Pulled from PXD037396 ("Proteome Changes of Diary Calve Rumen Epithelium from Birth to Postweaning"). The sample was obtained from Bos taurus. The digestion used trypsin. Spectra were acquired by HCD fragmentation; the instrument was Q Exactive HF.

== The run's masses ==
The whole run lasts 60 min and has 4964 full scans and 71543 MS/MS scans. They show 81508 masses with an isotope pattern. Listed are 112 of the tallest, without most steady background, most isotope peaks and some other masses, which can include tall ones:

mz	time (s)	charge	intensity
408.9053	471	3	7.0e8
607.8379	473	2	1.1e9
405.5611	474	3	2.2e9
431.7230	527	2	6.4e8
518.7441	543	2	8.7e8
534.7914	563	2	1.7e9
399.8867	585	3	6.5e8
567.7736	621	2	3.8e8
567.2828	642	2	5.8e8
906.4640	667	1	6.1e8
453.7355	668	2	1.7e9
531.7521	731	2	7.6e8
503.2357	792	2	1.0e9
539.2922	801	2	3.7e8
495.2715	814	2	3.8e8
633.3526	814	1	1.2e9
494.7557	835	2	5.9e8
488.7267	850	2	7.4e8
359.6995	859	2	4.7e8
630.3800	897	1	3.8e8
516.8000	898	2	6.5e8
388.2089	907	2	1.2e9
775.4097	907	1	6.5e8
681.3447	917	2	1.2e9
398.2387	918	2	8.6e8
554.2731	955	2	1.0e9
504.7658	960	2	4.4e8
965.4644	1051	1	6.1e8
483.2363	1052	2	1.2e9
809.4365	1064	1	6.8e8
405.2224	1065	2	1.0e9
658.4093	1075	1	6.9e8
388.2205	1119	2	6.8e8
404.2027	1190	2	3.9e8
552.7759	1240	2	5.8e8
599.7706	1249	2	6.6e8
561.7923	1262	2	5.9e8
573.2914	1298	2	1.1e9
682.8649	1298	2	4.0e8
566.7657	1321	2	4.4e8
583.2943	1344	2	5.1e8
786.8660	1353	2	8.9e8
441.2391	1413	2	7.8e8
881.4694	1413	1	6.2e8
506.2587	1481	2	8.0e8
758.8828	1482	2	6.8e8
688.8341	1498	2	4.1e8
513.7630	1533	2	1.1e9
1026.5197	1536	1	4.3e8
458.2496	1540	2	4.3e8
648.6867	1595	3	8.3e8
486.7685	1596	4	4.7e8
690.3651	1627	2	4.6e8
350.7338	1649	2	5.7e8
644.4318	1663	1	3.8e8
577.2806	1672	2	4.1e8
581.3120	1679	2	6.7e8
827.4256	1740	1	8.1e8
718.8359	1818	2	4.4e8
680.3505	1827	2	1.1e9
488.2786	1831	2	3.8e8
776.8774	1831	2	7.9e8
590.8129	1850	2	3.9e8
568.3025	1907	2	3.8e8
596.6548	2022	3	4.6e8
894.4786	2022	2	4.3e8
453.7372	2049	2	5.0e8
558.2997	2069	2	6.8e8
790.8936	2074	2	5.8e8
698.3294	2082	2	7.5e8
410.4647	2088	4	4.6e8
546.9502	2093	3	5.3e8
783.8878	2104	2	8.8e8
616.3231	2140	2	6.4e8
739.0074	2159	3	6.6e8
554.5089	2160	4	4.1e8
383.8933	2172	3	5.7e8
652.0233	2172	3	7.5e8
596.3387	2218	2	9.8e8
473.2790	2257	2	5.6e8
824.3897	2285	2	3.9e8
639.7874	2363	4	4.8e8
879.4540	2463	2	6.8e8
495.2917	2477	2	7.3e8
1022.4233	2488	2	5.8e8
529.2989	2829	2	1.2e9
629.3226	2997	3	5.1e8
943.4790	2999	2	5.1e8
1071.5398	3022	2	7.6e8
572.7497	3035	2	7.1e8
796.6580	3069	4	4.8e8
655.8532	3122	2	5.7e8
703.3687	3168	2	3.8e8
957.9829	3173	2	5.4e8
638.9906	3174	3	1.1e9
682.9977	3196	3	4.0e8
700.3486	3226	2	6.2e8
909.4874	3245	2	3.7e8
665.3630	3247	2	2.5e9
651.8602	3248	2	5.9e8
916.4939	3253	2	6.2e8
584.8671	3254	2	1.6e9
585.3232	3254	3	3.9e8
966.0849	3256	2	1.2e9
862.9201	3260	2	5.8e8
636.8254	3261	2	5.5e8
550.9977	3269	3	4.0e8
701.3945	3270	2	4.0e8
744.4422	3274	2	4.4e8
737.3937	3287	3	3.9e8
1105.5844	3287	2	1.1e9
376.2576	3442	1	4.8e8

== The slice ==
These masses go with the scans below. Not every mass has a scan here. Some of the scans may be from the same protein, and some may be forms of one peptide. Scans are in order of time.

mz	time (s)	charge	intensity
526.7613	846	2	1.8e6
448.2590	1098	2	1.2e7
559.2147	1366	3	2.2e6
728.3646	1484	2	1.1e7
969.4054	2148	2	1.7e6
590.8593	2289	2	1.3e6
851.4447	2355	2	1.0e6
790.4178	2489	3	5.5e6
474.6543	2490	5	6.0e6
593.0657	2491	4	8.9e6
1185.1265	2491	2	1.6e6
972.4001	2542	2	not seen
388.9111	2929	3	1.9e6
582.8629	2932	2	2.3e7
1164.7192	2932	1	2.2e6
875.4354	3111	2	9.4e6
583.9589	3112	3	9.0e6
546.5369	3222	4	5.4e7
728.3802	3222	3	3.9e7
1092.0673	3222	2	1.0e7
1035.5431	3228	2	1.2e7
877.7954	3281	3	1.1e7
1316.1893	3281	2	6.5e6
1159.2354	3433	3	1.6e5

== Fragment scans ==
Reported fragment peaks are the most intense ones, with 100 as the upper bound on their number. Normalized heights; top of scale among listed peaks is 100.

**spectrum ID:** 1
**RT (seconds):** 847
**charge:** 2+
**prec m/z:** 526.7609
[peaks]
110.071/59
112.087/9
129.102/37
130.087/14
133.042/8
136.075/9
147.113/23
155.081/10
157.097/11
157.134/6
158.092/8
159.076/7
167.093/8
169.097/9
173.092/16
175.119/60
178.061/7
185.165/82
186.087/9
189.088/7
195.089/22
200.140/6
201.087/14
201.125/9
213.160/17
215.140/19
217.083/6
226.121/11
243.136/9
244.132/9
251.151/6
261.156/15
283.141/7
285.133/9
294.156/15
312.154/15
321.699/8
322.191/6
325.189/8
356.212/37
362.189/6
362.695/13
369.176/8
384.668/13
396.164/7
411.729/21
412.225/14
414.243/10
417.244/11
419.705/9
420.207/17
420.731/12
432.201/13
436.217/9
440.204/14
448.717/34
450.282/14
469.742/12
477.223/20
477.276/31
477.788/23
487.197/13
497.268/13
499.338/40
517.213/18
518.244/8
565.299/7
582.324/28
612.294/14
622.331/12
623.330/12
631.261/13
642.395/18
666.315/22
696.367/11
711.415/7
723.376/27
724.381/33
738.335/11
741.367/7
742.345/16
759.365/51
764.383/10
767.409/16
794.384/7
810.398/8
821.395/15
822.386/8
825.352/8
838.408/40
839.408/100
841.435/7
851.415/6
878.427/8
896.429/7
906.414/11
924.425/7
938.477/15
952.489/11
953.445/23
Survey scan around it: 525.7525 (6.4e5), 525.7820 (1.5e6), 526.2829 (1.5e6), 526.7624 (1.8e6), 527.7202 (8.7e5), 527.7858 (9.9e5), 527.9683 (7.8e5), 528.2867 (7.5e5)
Matches:
1. VGHFDTLNK, carrying a sodium ion in place of a proton (+21.982 Da) at an undetermined site | high
Labelled peaks: 110.07 imm. H | 129.10 a2 | 130.09 y1-17 | 147.11 y1 | 157.10 b2 | 244.13 y2-17 | 261.16 y2 | 294.16 b3 | 440.20 y7-17^2 | 448.72 y7^2 | 477.22 y8^2 | 518.24 prec-17^2 | 612.29 y5 | 741.37 y6-18 | 742.35 y6-17 | 759.37 y6 | 878.43 y7-18 | 896.43 y7 | 906.41 b8 | 953.45 y8

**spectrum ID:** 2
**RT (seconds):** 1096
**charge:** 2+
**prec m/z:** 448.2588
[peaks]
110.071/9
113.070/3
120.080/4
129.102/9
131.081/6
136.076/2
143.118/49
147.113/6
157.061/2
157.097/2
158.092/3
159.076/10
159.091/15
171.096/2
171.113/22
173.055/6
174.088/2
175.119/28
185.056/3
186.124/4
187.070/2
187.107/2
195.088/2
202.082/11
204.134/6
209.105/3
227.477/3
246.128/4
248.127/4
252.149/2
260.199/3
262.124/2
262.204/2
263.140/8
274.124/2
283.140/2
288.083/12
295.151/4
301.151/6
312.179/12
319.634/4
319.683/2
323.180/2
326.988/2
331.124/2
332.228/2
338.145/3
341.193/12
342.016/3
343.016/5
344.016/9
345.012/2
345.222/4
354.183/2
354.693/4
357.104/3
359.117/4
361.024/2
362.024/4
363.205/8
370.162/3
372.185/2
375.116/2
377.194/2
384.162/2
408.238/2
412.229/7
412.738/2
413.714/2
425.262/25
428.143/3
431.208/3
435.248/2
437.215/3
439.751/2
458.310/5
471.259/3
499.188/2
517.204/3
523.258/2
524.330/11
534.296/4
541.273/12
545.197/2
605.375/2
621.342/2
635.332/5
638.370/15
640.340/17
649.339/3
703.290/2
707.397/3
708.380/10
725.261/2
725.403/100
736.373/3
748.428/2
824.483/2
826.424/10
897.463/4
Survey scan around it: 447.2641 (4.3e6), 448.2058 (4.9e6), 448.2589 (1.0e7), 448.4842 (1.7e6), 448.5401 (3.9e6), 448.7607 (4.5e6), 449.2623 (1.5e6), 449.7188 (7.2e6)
Matches:
1. AVSNVIHR | very high
Labelled peaks: 110.07 imm. H | 143.12 a2 | 158.09 y1-17 | 171.11 b2 | 174.09 internal-SN-28 | 175.12 y1 | 187.11 internal-VS | 202.08 internal-SN | 283.14 internal-VSN-18 | 295.15 y2-17 | 301.15 internal-VSN | 312.18 y2 | 354.18 b4-18 | 354.69 y6-17^2 | 363.21 y6^2 | 372.19 b4 | 408.24 y3-17 | 412.74 y7^2 | 425.26 y3 | 439.75 prec-17^2 | 471.26 b5 | 524.33 y4 | 621.34 y5-17 | 638.37 y5 | 707.40 y6-18 | 708.38 y6-17 | 725.40 y6 | 824.48 y7

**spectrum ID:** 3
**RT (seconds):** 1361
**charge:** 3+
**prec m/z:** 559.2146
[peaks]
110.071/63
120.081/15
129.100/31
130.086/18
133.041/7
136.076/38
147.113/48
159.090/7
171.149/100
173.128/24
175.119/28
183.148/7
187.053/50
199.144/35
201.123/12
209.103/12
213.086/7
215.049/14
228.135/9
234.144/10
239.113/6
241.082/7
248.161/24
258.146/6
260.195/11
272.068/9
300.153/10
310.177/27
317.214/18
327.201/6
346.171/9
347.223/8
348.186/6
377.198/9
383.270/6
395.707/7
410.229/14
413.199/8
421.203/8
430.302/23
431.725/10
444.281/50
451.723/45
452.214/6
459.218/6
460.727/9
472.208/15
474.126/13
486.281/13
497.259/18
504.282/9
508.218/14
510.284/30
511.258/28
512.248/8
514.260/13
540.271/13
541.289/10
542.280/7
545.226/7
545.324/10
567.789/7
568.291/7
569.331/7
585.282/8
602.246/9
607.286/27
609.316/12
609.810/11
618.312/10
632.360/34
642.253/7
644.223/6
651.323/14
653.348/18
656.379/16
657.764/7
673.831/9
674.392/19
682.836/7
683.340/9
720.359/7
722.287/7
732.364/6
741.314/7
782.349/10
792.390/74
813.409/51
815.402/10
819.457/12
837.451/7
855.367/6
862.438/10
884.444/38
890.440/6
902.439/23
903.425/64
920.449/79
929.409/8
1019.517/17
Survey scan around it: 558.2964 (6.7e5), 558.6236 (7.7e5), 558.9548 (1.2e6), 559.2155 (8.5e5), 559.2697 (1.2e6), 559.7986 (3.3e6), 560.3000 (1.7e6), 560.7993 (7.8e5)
Matches:
1. C(pyrocam)AEENC(cam)FMHHTEK | moderate
Labelled peaks: 110.07 imm. H | 120.08 imm. F | 129.10 y1-18 | 130.09 y1-17 | 133.04 imm. C(cam) | 147.11 y1 | 187.05 a2 | 215.05 b2 | 258.15 y2-18 | 377.20 y3 | 514.26 y4 | 545.23 y8^2 | 602.25 y9^2 | 651.32 y5 | 657.76 y10-18^2 | 722.29 y11-18^2 | 782.35 y6 | 929.41 y7

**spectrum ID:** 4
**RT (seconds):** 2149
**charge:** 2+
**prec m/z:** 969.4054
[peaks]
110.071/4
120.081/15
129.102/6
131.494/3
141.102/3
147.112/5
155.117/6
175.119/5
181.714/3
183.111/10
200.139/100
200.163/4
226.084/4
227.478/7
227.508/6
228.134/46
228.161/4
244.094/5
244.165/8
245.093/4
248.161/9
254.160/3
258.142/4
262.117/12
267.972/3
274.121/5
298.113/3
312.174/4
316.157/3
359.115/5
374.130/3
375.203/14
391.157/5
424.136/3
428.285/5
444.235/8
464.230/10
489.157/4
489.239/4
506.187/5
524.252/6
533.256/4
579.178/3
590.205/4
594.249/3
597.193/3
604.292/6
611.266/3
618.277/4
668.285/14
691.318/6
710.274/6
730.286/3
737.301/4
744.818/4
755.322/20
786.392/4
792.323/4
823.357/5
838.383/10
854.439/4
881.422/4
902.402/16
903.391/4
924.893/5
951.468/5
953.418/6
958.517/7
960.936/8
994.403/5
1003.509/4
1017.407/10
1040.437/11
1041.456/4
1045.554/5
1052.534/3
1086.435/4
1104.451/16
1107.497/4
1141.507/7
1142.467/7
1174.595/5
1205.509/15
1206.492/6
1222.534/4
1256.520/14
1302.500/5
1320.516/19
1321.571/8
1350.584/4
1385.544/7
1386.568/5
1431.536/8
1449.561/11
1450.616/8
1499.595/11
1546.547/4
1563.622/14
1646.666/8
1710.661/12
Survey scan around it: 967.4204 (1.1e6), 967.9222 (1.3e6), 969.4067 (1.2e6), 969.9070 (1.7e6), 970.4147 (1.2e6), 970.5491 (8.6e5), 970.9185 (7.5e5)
Matches:
1. NIFNEDTSDFSGM(ox)SETK | very high
Labelled peaks: 120.08 imm. F | 129.10 y1-18 | 147.11 y1 | 200.14 a2 | 228.13 b2 | 248.16 y2 | 262.12 internal-FN | 359.12 internal-NED | 375.20 b3 | 391.16 internal-FNE | 464.23 y4 | 489.24 b4 | 506.19 internal-FNED | 594.25 y5-17 | 604.29 y6-64 | 611.27 y5 | 618.28 b5 | 668.29 y6 | 691.32 y7-64 | 737.30 y7-18 | 755.32 y7 | 902.40 y8 | 903.39 b8-18 | 953.42 y9-64 | 1017.41 y9 | 1086.44 y10-18 | 1104.45 y10 | 1205.51 y11 | 1256.52 y12-64 | 1302.50 y12-18 | 1320.52 y12 | 1431.54 y13-18 | 1449.56 y13 | 1499.60 y14-64 | 1546.55 y14-17 | 1563.62 y14 | 1646.67 y15-64 | 1710.66 y15

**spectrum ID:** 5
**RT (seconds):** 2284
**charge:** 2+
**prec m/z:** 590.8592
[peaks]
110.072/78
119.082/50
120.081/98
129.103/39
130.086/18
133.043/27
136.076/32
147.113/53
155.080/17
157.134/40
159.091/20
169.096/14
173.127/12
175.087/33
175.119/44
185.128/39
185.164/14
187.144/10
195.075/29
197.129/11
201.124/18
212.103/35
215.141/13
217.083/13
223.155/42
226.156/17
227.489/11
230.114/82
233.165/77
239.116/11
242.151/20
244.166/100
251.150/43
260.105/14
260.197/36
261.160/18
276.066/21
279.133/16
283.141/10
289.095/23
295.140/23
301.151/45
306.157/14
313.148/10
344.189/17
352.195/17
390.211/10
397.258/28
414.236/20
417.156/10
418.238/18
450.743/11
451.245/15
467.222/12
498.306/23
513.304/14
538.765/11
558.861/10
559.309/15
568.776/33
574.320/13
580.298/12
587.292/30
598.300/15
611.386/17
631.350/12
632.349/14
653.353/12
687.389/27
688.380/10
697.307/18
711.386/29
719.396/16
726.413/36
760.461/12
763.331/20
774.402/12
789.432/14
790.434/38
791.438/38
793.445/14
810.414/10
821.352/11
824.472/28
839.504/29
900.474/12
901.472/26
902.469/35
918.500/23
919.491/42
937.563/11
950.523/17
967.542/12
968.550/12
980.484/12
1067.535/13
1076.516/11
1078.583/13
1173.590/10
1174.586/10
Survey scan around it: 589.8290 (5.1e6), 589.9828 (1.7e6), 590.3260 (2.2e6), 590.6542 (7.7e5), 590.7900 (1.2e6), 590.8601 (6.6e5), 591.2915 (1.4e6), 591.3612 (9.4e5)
Matches:
1. HLSM(ox)LILLPK | very high
Labelled peaks: 110.07 imm. H | 129.10 y1-18 | 130.09 y1-17 | 147.11 y1 | 223.16 a2 | 226.16 y2-18 | 244.17 y2 | 251.15 b2 | 558.86 prec-64^2 | 580.30 b5-18 | 598.30 b5 | 711.39 b6 | 824.47 b7 | 937.56 b8
Looks chimeric with: TQAIVC(cam)QQLDLTHLK/3 at m/z 589.98, with 230.11 b2 | 260.20 y2 | 301.15 b3 | 397.26 y3 | 414.24 b4 | 498.31 y4 | 513.30 b5 | 611.39 y5 | 726.41 y6 | 839.50 y7

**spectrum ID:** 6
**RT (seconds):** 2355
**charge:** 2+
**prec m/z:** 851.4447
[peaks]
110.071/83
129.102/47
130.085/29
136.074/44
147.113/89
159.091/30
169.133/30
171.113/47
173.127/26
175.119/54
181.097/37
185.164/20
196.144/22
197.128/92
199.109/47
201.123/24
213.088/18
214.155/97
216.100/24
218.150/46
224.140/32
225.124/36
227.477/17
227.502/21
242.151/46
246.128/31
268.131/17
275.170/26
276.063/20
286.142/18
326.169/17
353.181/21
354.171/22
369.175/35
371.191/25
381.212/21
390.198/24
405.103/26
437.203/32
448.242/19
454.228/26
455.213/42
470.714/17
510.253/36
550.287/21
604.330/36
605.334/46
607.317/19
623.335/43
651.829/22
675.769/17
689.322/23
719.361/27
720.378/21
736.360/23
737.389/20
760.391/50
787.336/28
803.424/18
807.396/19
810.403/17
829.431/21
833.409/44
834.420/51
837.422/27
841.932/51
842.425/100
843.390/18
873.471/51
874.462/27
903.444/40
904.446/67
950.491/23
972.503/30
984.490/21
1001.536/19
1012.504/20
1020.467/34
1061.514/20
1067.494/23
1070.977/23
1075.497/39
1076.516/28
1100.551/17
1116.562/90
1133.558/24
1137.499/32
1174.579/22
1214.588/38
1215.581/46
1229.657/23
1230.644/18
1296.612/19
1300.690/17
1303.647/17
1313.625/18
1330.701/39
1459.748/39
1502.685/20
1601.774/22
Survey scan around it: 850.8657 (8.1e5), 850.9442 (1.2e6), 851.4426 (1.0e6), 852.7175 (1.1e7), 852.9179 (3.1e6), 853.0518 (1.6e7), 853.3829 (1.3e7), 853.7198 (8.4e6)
Matches: unassigned

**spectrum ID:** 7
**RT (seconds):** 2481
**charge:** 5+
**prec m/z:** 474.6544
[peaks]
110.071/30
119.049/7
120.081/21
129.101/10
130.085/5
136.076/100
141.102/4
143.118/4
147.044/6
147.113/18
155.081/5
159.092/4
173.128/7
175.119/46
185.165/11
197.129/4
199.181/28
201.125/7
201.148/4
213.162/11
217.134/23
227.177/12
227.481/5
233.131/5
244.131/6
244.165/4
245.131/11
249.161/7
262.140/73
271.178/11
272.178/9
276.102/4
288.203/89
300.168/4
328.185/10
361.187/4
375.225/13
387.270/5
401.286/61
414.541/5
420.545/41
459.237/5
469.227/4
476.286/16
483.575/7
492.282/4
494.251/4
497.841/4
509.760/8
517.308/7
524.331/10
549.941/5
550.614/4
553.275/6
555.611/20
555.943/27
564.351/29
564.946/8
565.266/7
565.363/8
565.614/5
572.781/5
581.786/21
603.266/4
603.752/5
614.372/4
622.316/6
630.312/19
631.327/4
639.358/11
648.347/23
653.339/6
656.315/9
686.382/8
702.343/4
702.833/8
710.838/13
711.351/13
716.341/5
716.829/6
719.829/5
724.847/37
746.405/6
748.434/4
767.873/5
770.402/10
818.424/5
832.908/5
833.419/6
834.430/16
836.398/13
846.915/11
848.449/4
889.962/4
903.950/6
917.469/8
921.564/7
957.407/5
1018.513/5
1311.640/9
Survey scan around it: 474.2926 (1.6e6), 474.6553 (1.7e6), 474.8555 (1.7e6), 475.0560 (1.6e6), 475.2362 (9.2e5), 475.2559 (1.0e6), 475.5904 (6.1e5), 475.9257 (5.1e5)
Matches:
1. ILQHKDEFNADHPFIYIIR | high
Labelled peaks: 110.07 imm. H | 120.08 imm. F | 136.08 imm. Y | 175.12 y1 | 199.18 a2 | 201.15 y3^2 | 217.13 internal-PF-28 | 227.18 b2 | 244.13 internal-KD | 245.13 internal-PF | 271.18 y2-17 | 288.20 y2 | 401.29 y3 | 483.58 b12^3 | 564.35 y4 | 564.95 b14^3 | 656.32 b11^2 | 716.34 b12-17^2 | 724.85 b12^2 | 846.92 b14^2 | 921.56 y7 | 1311.64 b11
Looks chimeric with: YPGSTFMDHVLR/3 at m/z 474.90, with 524.33 y4 | 639.36 y5 | 770.40 y6 | 917.47 y7 | 1018.51 y8

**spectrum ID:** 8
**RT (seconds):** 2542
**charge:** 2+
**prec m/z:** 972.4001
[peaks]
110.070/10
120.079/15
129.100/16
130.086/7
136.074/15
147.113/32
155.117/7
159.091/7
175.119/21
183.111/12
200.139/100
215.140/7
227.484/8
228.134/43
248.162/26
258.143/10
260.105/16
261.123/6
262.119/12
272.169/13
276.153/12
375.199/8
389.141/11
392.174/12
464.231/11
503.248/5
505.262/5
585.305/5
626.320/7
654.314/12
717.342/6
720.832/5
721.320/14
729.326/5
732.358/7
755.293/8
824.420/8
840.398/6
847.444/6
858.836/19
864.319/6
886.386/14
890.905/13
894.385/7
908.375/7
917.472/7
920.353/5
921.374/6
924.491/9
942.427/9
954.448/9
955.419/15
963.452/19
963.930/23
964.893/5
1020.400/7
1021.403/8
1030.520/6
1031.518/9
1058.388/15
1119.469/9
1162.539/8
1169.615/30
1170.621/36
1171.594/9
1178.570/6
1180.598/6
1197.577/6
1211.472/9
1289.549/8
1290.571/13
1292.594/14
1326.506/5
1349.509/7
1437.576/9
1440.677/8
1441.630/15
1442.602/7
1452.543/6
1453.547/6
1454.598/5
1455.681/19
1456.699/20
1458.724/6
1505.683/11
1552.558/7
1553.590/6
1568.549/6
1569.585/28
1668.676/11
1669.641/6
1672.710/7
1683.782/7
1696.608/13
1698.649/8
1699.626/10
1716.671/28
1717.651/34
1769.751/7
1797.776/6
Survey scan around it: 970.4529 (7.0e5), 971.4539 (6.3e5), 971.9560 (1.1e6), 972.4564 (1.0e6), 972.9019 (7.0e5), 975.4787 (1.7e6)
Relative to scan 4, this peptide measures about 5.99 Da heavier. Recurring here: that scan's b2, b3, y1, y2 and y4. Shifted by that mass: that scan's y11 to 1211.47, y12 to 1326.51, y14 to 1569.59, y15 to 1716.67.
Matches:
1. NIFNEDTSDFSGMSETK with a sodium ion in place of a proton (+21.982 Da); the site is not settled | high
Labelled peaks: 120.08 imm. F | 129.10 y1-18 | 130.09 y1-17 | 147.11 y1 | 200.14 a2 | 228.13 b2 | 248.16 y2 | 375.20 b3 | 464.23 y4 | 721.32 y7-18 | 858.84 y15^2 | 886.39 y8 | 921.37 b8 | 1058.39 b9 | 1211.47 y11 | 1326.51 y12 | 1349.51 b12 | 1552.56 y14-17 | 1569.59 y14 | 1696.61 b15 | 1698.65 y15-18 | 1699.63 y15-17 | 1716.67 y15

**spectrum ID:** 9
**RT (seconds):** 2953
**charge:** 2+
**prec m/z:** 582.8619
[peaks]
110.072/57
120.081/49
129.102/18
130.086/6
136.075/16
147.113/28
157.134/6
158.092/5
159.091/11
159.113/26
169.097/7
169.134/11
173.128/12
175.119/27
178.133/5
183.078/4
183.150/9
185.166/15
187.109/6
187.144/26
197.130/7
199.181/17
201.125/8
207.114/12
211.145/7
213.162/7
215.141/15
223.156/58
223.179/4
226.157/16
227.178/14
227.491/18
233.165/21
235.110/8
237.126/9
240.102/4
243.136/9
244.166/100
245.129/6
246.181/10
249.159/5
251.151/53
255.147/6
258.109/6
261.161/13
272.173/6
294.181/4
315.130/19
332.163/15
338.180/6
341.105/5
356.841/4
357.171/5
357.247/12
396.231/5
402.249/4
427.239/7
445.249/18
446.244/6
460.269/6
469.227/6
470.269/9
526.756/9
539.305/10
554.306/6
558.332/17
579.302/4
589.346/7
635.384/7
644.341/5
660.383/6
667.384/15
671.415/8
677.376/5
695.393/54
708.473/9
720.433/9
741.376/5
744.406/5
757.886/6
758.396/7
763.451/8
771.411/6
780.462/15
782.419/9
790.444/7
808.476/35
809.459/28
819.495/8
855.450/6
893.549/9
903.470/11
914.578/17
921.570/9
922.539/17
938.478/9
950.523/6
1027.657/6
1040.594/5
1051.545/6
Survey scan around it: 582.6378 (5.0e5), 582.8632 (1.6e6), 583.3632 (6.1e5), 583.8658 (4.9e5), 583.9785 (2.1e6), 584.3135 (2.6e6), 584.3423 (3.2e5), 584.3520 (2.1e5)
Compared with scan 5, the neutral mass is about 15.99 Da lighter. Shared peaks include scan 5's b2, y1 and y2. Moved by the same mass: that scan's b6 to 695.39, b7 to 808.48, b8 to 921.57.
Matches:
1. HLSMLILLPK | very high
Labelled peaks: 110.07 imm. H | 129.10 y1-18 | 130.09 y1-17 | 147.11 y1 | 223.16 a2 | 226.16 y2-18 | 244.17 y2 | 251.15 b2 | 332.16 internal-LSM | 338.18 b3 | 357.25 y3 | 445.25 internal-LSML | 469.23 b4 | 677.38 b6-18 | 695.39 b6 | 808.48 b7 | 914.58 y8 | 921.57 b8 | 1027.66 y9

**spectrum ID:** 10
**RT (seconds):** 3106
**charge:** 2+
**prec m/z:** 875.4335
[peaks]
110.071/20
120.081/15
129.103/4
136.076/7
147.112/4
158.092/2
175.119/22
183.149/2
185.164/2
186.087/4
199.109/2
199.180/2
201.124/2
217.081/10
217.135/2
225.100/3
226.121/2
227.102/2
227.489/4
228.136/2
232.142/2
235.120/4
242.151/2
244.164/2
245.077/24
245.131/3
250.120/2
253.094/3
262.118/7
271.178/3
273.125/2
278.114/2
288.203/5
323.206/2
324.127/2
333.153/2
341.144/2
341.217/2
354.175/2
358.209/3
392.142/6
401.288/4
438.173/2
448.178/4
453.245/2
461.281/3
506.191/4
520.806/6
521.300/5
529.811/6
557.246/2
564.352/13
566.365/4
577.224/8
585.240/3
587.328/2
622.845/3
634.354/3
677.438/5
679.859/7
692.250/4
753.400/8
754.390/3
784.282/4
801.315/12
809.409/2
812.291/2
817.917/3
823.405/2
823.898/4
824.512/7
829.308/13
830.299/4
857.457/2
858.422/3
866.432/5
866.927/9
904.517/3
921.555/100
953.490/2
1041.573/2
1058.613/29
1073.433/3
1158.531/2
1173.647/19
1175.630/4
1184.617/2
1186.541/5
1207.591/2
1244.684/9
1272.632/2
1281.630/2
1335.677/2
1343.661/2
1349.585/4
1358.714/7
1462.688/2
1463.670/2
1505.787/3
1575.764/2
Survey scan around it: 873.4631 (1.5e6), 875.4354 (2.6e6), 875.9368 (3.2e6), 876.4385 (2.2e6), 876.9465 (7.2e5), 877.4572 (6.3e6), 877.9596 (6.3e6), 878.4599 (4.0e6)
Relative to scan 7, this peptide measures about 619.38 Da lighter. Shared peaks include that scan's y1, y2, y3, y4 and y7. Shifted by that mass: that scan's b11 to 692.25 (b6 here).
Matches:
1. DEFNADHPFIYIIR | very high
Labelled peaks: 110.07 imm. H | 120.08 imm. F | 136.08 imm. Y | 158.09 y1-17 | 175.12 y1 | 186.09 internal-NA | 217.08 a2 | 217.14 internal-PF-28 | 225.10 internal-DH-28 | 235.12 internal-HP | 245.08 b2 | 245.13 internal-PF | 253.09 internal-DH | 262.12 internal-FN | 271.18 y2-17 | 288.20 y2 | 324.13 internal-ADH | 333.15 internal-FNA | 392.14 b3 | 401.29 y3 | 438.17 internal-NADH | 461.28 y7^2 | 506.19 b4 | 521.30 y8-17^2 | 529.81 y8^2 | 564.35 y4 | 577.22 b5 | 585.24 b10-17^2 | 587.33 y9^2 | 622.85 y10^2 | 677.44 y5 | 679.86 y11^2 | 692.25 b6 | 753.40 y12^2 | 801.32 a7 | 809.41 y13-17^2 | 812.29 b7-17 | 817.92 y13^2 | 824.51 y6 | 829.31 b7 | 866.43 prec-18^2 | 866.93 prec-17^2 | 904.52 y7-17 | 921.56 y7 | 1041.57 y8-17 | 1058.61 y8 | 1073.43 b9 | 1173.65 y9 | 1244.68 y10 | 1349.59 b11 | 1358.71 y11 | 1462.69 b12 | 1505.79 y12 | 1575.76 b13

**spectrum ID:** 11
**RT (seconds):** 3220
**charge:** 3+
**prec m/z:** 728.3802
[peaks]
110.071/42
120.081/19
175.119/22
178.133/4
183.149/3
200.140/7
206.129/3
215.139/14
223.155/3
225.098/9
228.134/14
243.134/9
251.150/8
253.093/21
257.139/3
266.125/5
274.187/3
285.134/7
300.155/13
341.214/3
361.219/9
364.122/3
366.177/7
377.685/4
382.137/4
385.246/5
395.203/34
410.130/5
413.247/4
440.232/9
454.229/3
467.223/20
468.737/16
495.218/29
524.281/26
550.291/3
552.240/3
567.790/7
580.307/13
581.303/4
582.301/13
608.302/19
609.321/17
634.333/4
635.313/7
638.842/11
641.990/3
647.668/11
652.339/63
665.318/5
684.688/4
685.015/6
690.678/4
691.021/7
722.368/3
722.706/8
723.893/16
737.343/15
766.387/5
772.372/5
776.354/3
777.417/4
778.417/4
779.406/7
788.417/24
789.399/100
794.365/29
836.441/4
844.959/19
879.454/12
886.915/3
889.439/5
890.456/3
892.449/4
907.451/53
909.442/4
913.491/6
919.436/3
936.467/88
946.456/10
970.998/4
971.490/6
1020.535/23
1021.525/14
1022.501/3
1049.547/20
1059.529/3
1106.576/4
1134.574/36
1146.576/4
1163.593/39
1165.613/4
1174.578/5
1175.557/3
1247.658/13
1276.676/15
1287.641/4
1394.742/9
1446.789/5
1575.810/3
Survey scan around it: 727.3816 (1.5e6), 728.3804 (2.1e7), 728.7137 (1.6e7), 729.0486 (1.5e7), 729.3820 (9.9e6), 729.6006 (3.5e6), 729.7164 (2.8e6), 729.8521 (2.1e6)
Matches:
1. LEDHLEGIINIFHQYSVR | very high
Labelled peaks: 110.07 imm. H | 120.08 imm. F | 175.12 y1 | 200.14 internal-IN-28 | 215.14 a2 | 223.16 internal-HL-28 | 225.10 internal-DH-28 | 228.13 internal-IN | 243.13 b2 | 251.15 internal-HL | 253.09 internal-DH | 257.14 internal-FH-28 | 266.13 internal-HQ | 274.19 y2 | 285.13 internal-FH | 300.16 internal-LEG | 361.22 y3 | 364.12 internal-EDH-18 | 366.18 internal-DHL | 382.14 internal-EDH | 395.20 y6^2 | 454.23 b8^2 | 467.22 a4 | 468.74 y7^2 | 495.22 b4 | 524.28 y4 | 567.79 b10^2 | 580.31 a5 | 582.30 y9^2 | 608.30 b5 | 634.33 y5-18 | 635.31 y5-17 | 638.84 y10^2 | 647.67 y16^3 | 652.34 y5 | 722.37 prec-18^3 | 722.71 prec-17^3 | 723.89 y12^2 | 737.34 b6 | 772.37 y6-17 | 776.35 b7-18 | 779.41 y13-18^2 | 788.42 y13^2 | 789.40 y6 | 794.37 b7 | 836.44 y14-17^2 | 844.96 y14^2 | 879.45 a8 | 889.44 b8-18 | 907.45 b8 | 913.49 y15^2 | 919.44 y7-17 | 936.47 y7 | 971.00 y16^2 | 1020.54 b9 | 1049.55 y8 | 1106.58 a10 | 1134.57 b10 | 1146.58 y9-17 | 1163.59 y9 | 1247.66 b11 | 1276.68 y10 | 1446.79 y12 | 1575.81 y13

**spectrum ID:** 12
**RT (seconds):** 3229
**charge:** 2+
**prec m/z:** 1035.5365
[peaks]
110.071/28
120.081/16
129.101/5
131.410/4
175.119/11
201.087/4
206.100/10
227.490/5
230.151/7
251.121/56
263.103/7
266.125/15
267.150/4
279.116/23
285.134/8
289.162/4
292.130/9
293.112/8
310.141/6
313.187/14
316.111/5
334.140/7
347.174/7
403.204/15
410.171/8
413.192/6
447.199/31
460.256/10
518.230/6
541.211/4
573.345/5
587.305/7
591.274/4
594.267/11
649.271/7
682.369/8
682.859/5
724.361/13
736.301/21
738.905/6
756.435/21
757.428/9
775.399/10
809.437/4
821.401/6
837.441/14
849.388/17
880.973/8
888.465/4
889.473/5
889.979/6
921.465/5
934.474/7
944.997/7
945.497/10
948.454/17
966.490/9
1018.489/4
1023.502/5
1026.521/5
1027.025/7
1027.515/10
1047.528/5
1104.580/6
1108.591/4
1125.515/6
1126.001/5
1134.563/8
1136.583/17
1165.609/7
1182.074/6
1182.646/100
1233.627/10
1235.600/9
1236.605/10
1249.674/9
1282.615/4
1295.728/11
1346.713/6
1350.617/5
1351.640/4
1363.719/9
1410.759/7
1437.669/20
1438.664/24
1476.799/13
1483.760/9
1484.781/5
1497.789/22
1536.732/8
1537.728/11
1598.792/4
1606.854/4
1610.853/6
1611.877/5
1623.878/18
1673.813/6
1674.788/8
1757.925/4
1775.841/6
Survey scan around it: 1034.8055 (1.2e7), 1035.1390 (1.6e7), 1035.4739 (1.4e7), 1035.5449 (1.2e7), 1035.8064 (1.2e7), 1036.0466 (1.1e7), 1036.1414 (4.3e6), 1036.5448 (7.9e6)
Matches:
1. TKLEDHLEGIINIFHQY | very high
Labelled peaks: 110.07 imm. H | 120.08 imm. F | 230.15 b2 | 292.13 y2-18 | 293.11 y2-17 | 310.14 y2 | 413.19 internal-FHQ | 447.20 y3 | 587.31 b5 | 594.27 y4 | 682.37 b12^2 | 724.36 b6 | 738.91 b13^2 | 821.40 y6 | 837.44 b7 | 880.97 b15^2 | 934.47 y7 | 945.00 b16^2 | 945.50 b16^2 iso1 | 966.49 b8 | 1023.50 b9 | 1026.52 prec-18^2 | 1027.03 prec-17^2 | 1104.58 y9 | 1108.59 a10 | 1136.58 b10 | 1233.63 y10 | 1249.67 b11 | 1346.71 y11 | 1363.72 b12 | 1476.80 b13 | 1483.76 y12 | 1598.79 y13 | 1606.85 b14-17 | 1623.88 b14

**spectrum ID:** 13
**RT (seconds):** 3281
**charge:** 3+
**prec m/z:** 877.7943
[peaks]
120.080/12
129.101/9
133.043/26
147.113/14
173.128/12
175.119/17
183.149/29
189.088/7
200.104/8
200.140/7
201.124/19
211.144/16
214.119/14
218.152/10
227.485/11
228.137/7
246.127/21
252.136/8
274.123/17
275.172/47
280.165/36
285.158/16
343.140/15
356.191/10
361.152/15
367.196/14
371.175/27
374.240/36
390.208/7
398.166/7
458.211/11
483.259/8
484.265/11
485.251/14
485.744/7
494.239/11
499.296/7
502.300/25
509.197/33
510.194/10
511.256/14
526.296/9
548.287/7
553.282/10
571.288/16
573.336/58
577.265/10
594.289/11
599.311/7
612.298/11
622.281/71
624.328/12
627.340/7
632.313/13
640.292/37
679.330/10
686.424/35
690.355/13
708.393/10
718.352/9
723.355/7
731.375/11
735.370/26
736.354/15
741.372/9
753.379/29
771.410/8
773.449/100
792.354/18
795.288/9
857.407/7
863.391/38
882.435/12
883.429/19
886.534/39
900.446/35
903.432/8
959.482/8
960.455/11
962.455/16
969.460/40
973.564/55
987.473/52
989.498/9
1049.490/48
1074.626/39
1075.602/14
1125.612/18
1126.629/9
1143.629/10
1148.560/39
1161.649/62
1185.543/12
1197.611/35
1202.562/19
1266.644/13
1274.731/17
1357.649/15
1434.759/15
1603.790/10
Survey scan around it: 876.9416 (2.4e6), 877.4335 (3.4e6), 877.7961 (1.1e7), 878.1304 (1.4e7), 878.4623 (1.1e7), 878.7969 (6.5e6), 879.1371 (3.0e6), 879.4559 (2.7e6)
Matches:
1. EPADNILFSPIC(cam)LSTSLSLAQVGAK | very high
Labelled peaks: 120.08 imm. F | 129.10 y1-18 | 133.04 imm. C(cam) | 147.11 y1 | 183.15 internal-PI-28 | 189.09 internal-ST | 200.10 internal-AQ | 200.14 y2-18 | 201.12 y2-17 | 211.14 internal-PI | 218.15 y2 | 246.13 internal-IC(cam)-28 | 274.12 internal-IC(cam) | 275.17 y3 | 285.16 internal-QVG | 356.19 internal-AQVG | 361.15 internal-C(cam)LS | 371.18 internal-PIC(cam) | 374.24 y4 | 398.17 internal-PADN | 502.30 y5 | 509.20 b5-18 | 571.29 internal-PIC(cam)LS | 573.34 y6 | 612.30 a6 | 622.28 b6-18 | 640.29 b6 | 686.42 y7 | 735.37 b7-18 | 736.35 b7-17 | 753.38 b7 | 773.45 y8 | 882.44 b8-18 | 883.43 b8-17 | 886.53 y9 | 900.45 b8 | 959.48 a9 | 969.46 b9-18 | 973.56 y10 | 987.47 b9 | 1074.63 y11 | 1143.63 y12-18 | 1161.65 y12 | 1197.61 b11 | 1274.73 y13 | 1357.65 b12 | 1434.76 y14

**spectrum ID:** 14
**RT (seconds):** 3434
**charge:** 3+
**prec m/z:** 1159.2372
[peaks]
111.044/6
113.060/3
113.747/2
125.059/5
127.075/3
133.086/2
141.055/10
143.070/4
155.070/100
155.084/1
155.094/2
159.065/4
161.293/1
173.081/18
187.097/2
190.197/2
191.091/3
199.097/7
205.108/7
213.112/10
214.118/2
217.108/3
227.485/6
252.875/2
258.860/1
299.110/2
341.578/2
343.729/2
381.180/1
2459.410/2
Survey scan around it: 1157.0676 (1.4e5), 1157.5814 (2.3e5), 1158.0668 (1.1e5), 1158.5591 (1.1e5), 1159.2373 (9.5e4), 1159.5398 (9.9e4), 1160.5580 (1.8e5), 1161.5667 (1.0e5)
Matches: unknown

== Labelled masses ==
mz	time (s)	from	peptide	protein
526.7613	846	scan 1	VGHFDTLNK + a sodium ion in place of a proton (+21.982 Da) (site open)	S100A12
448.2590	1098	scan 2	AVSNVIHR	SERPINB5
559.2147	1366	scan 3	C(pyrocam)AEENC(cam)FMHHTEK (uncertain)	C3, if the peptide is right
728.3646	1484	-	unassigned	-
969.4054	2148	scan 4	NIFNEDTSDFSGM(ox)SETK	SERPINB5
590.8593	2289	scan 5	HLSM(ox)LILLPK	SERPINB5
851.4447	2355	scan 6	unassigned	-
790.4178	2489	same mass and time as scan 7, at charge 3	ILQHKDEFNADHPFIYIIR	SERPINB5
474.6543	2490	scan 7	ILQHKDEFNADHPFIYIIR	SERPINB5
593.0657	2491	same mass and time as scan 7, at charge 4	ILQHKDEFNADHPFIYIIR	SERPINB5
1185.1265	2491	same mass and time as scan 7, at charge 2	ILQHKDEFNADHPFIYIIR	SERPINB5
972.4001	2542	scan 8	NIFNEDTSDFSGMSETK + a sodium ion in place of a proton (+21.982 Da) (site open)	SERPINB5
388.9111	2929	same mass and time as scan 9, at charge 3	HLSMLILLPK	SERPINB5
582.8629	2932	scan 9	HLSMLILLPK	SERPINB5
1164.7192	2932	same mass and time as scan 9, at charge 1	HLSMLILLPK	SERPINB5
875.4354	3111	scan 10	DEFNADHPFIYIIR	SERPINB5
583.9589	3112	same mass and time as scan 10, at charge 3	DEFNADHPFIYIIR	SERPINB5
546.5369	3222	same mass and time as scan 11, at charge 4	LEDHLEGIINIFHQYSVR	S100A12
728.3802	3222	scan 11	LEDHLEGIINIFHQYSVR	S100A12
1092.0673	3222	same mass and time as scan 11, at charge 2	LEDHLEGIINIFHQYSVR	S100A12
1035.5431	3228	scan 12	TKLEDHLEGIINIFHQY	S100A12
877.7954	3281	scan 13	EPADNILFSPIC(cam)LSTSLSLAQVGAK	SERPINB5
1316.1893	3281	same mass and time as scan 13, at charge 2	EPADNILFSPIC(cam)LSTSLSLAQVGAK	SERPINB5
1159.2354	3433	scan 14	unassigned	-

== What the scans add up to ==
- Scans 1, 11 and 12: 3 peptides of Protein S100-A12 (S100A12, P79105). These scans cover residues 2-30 of its 92 residues.
- Scans 2, 4, 5, 7, 8, 9, 10 and 13: 6 peptides of Serpin B5 (SERPINB5, A0A3Q1NF64). These scans cover residues 67-91, 269-278, 339-355, 358-365 and 385-403 of its 419 residues.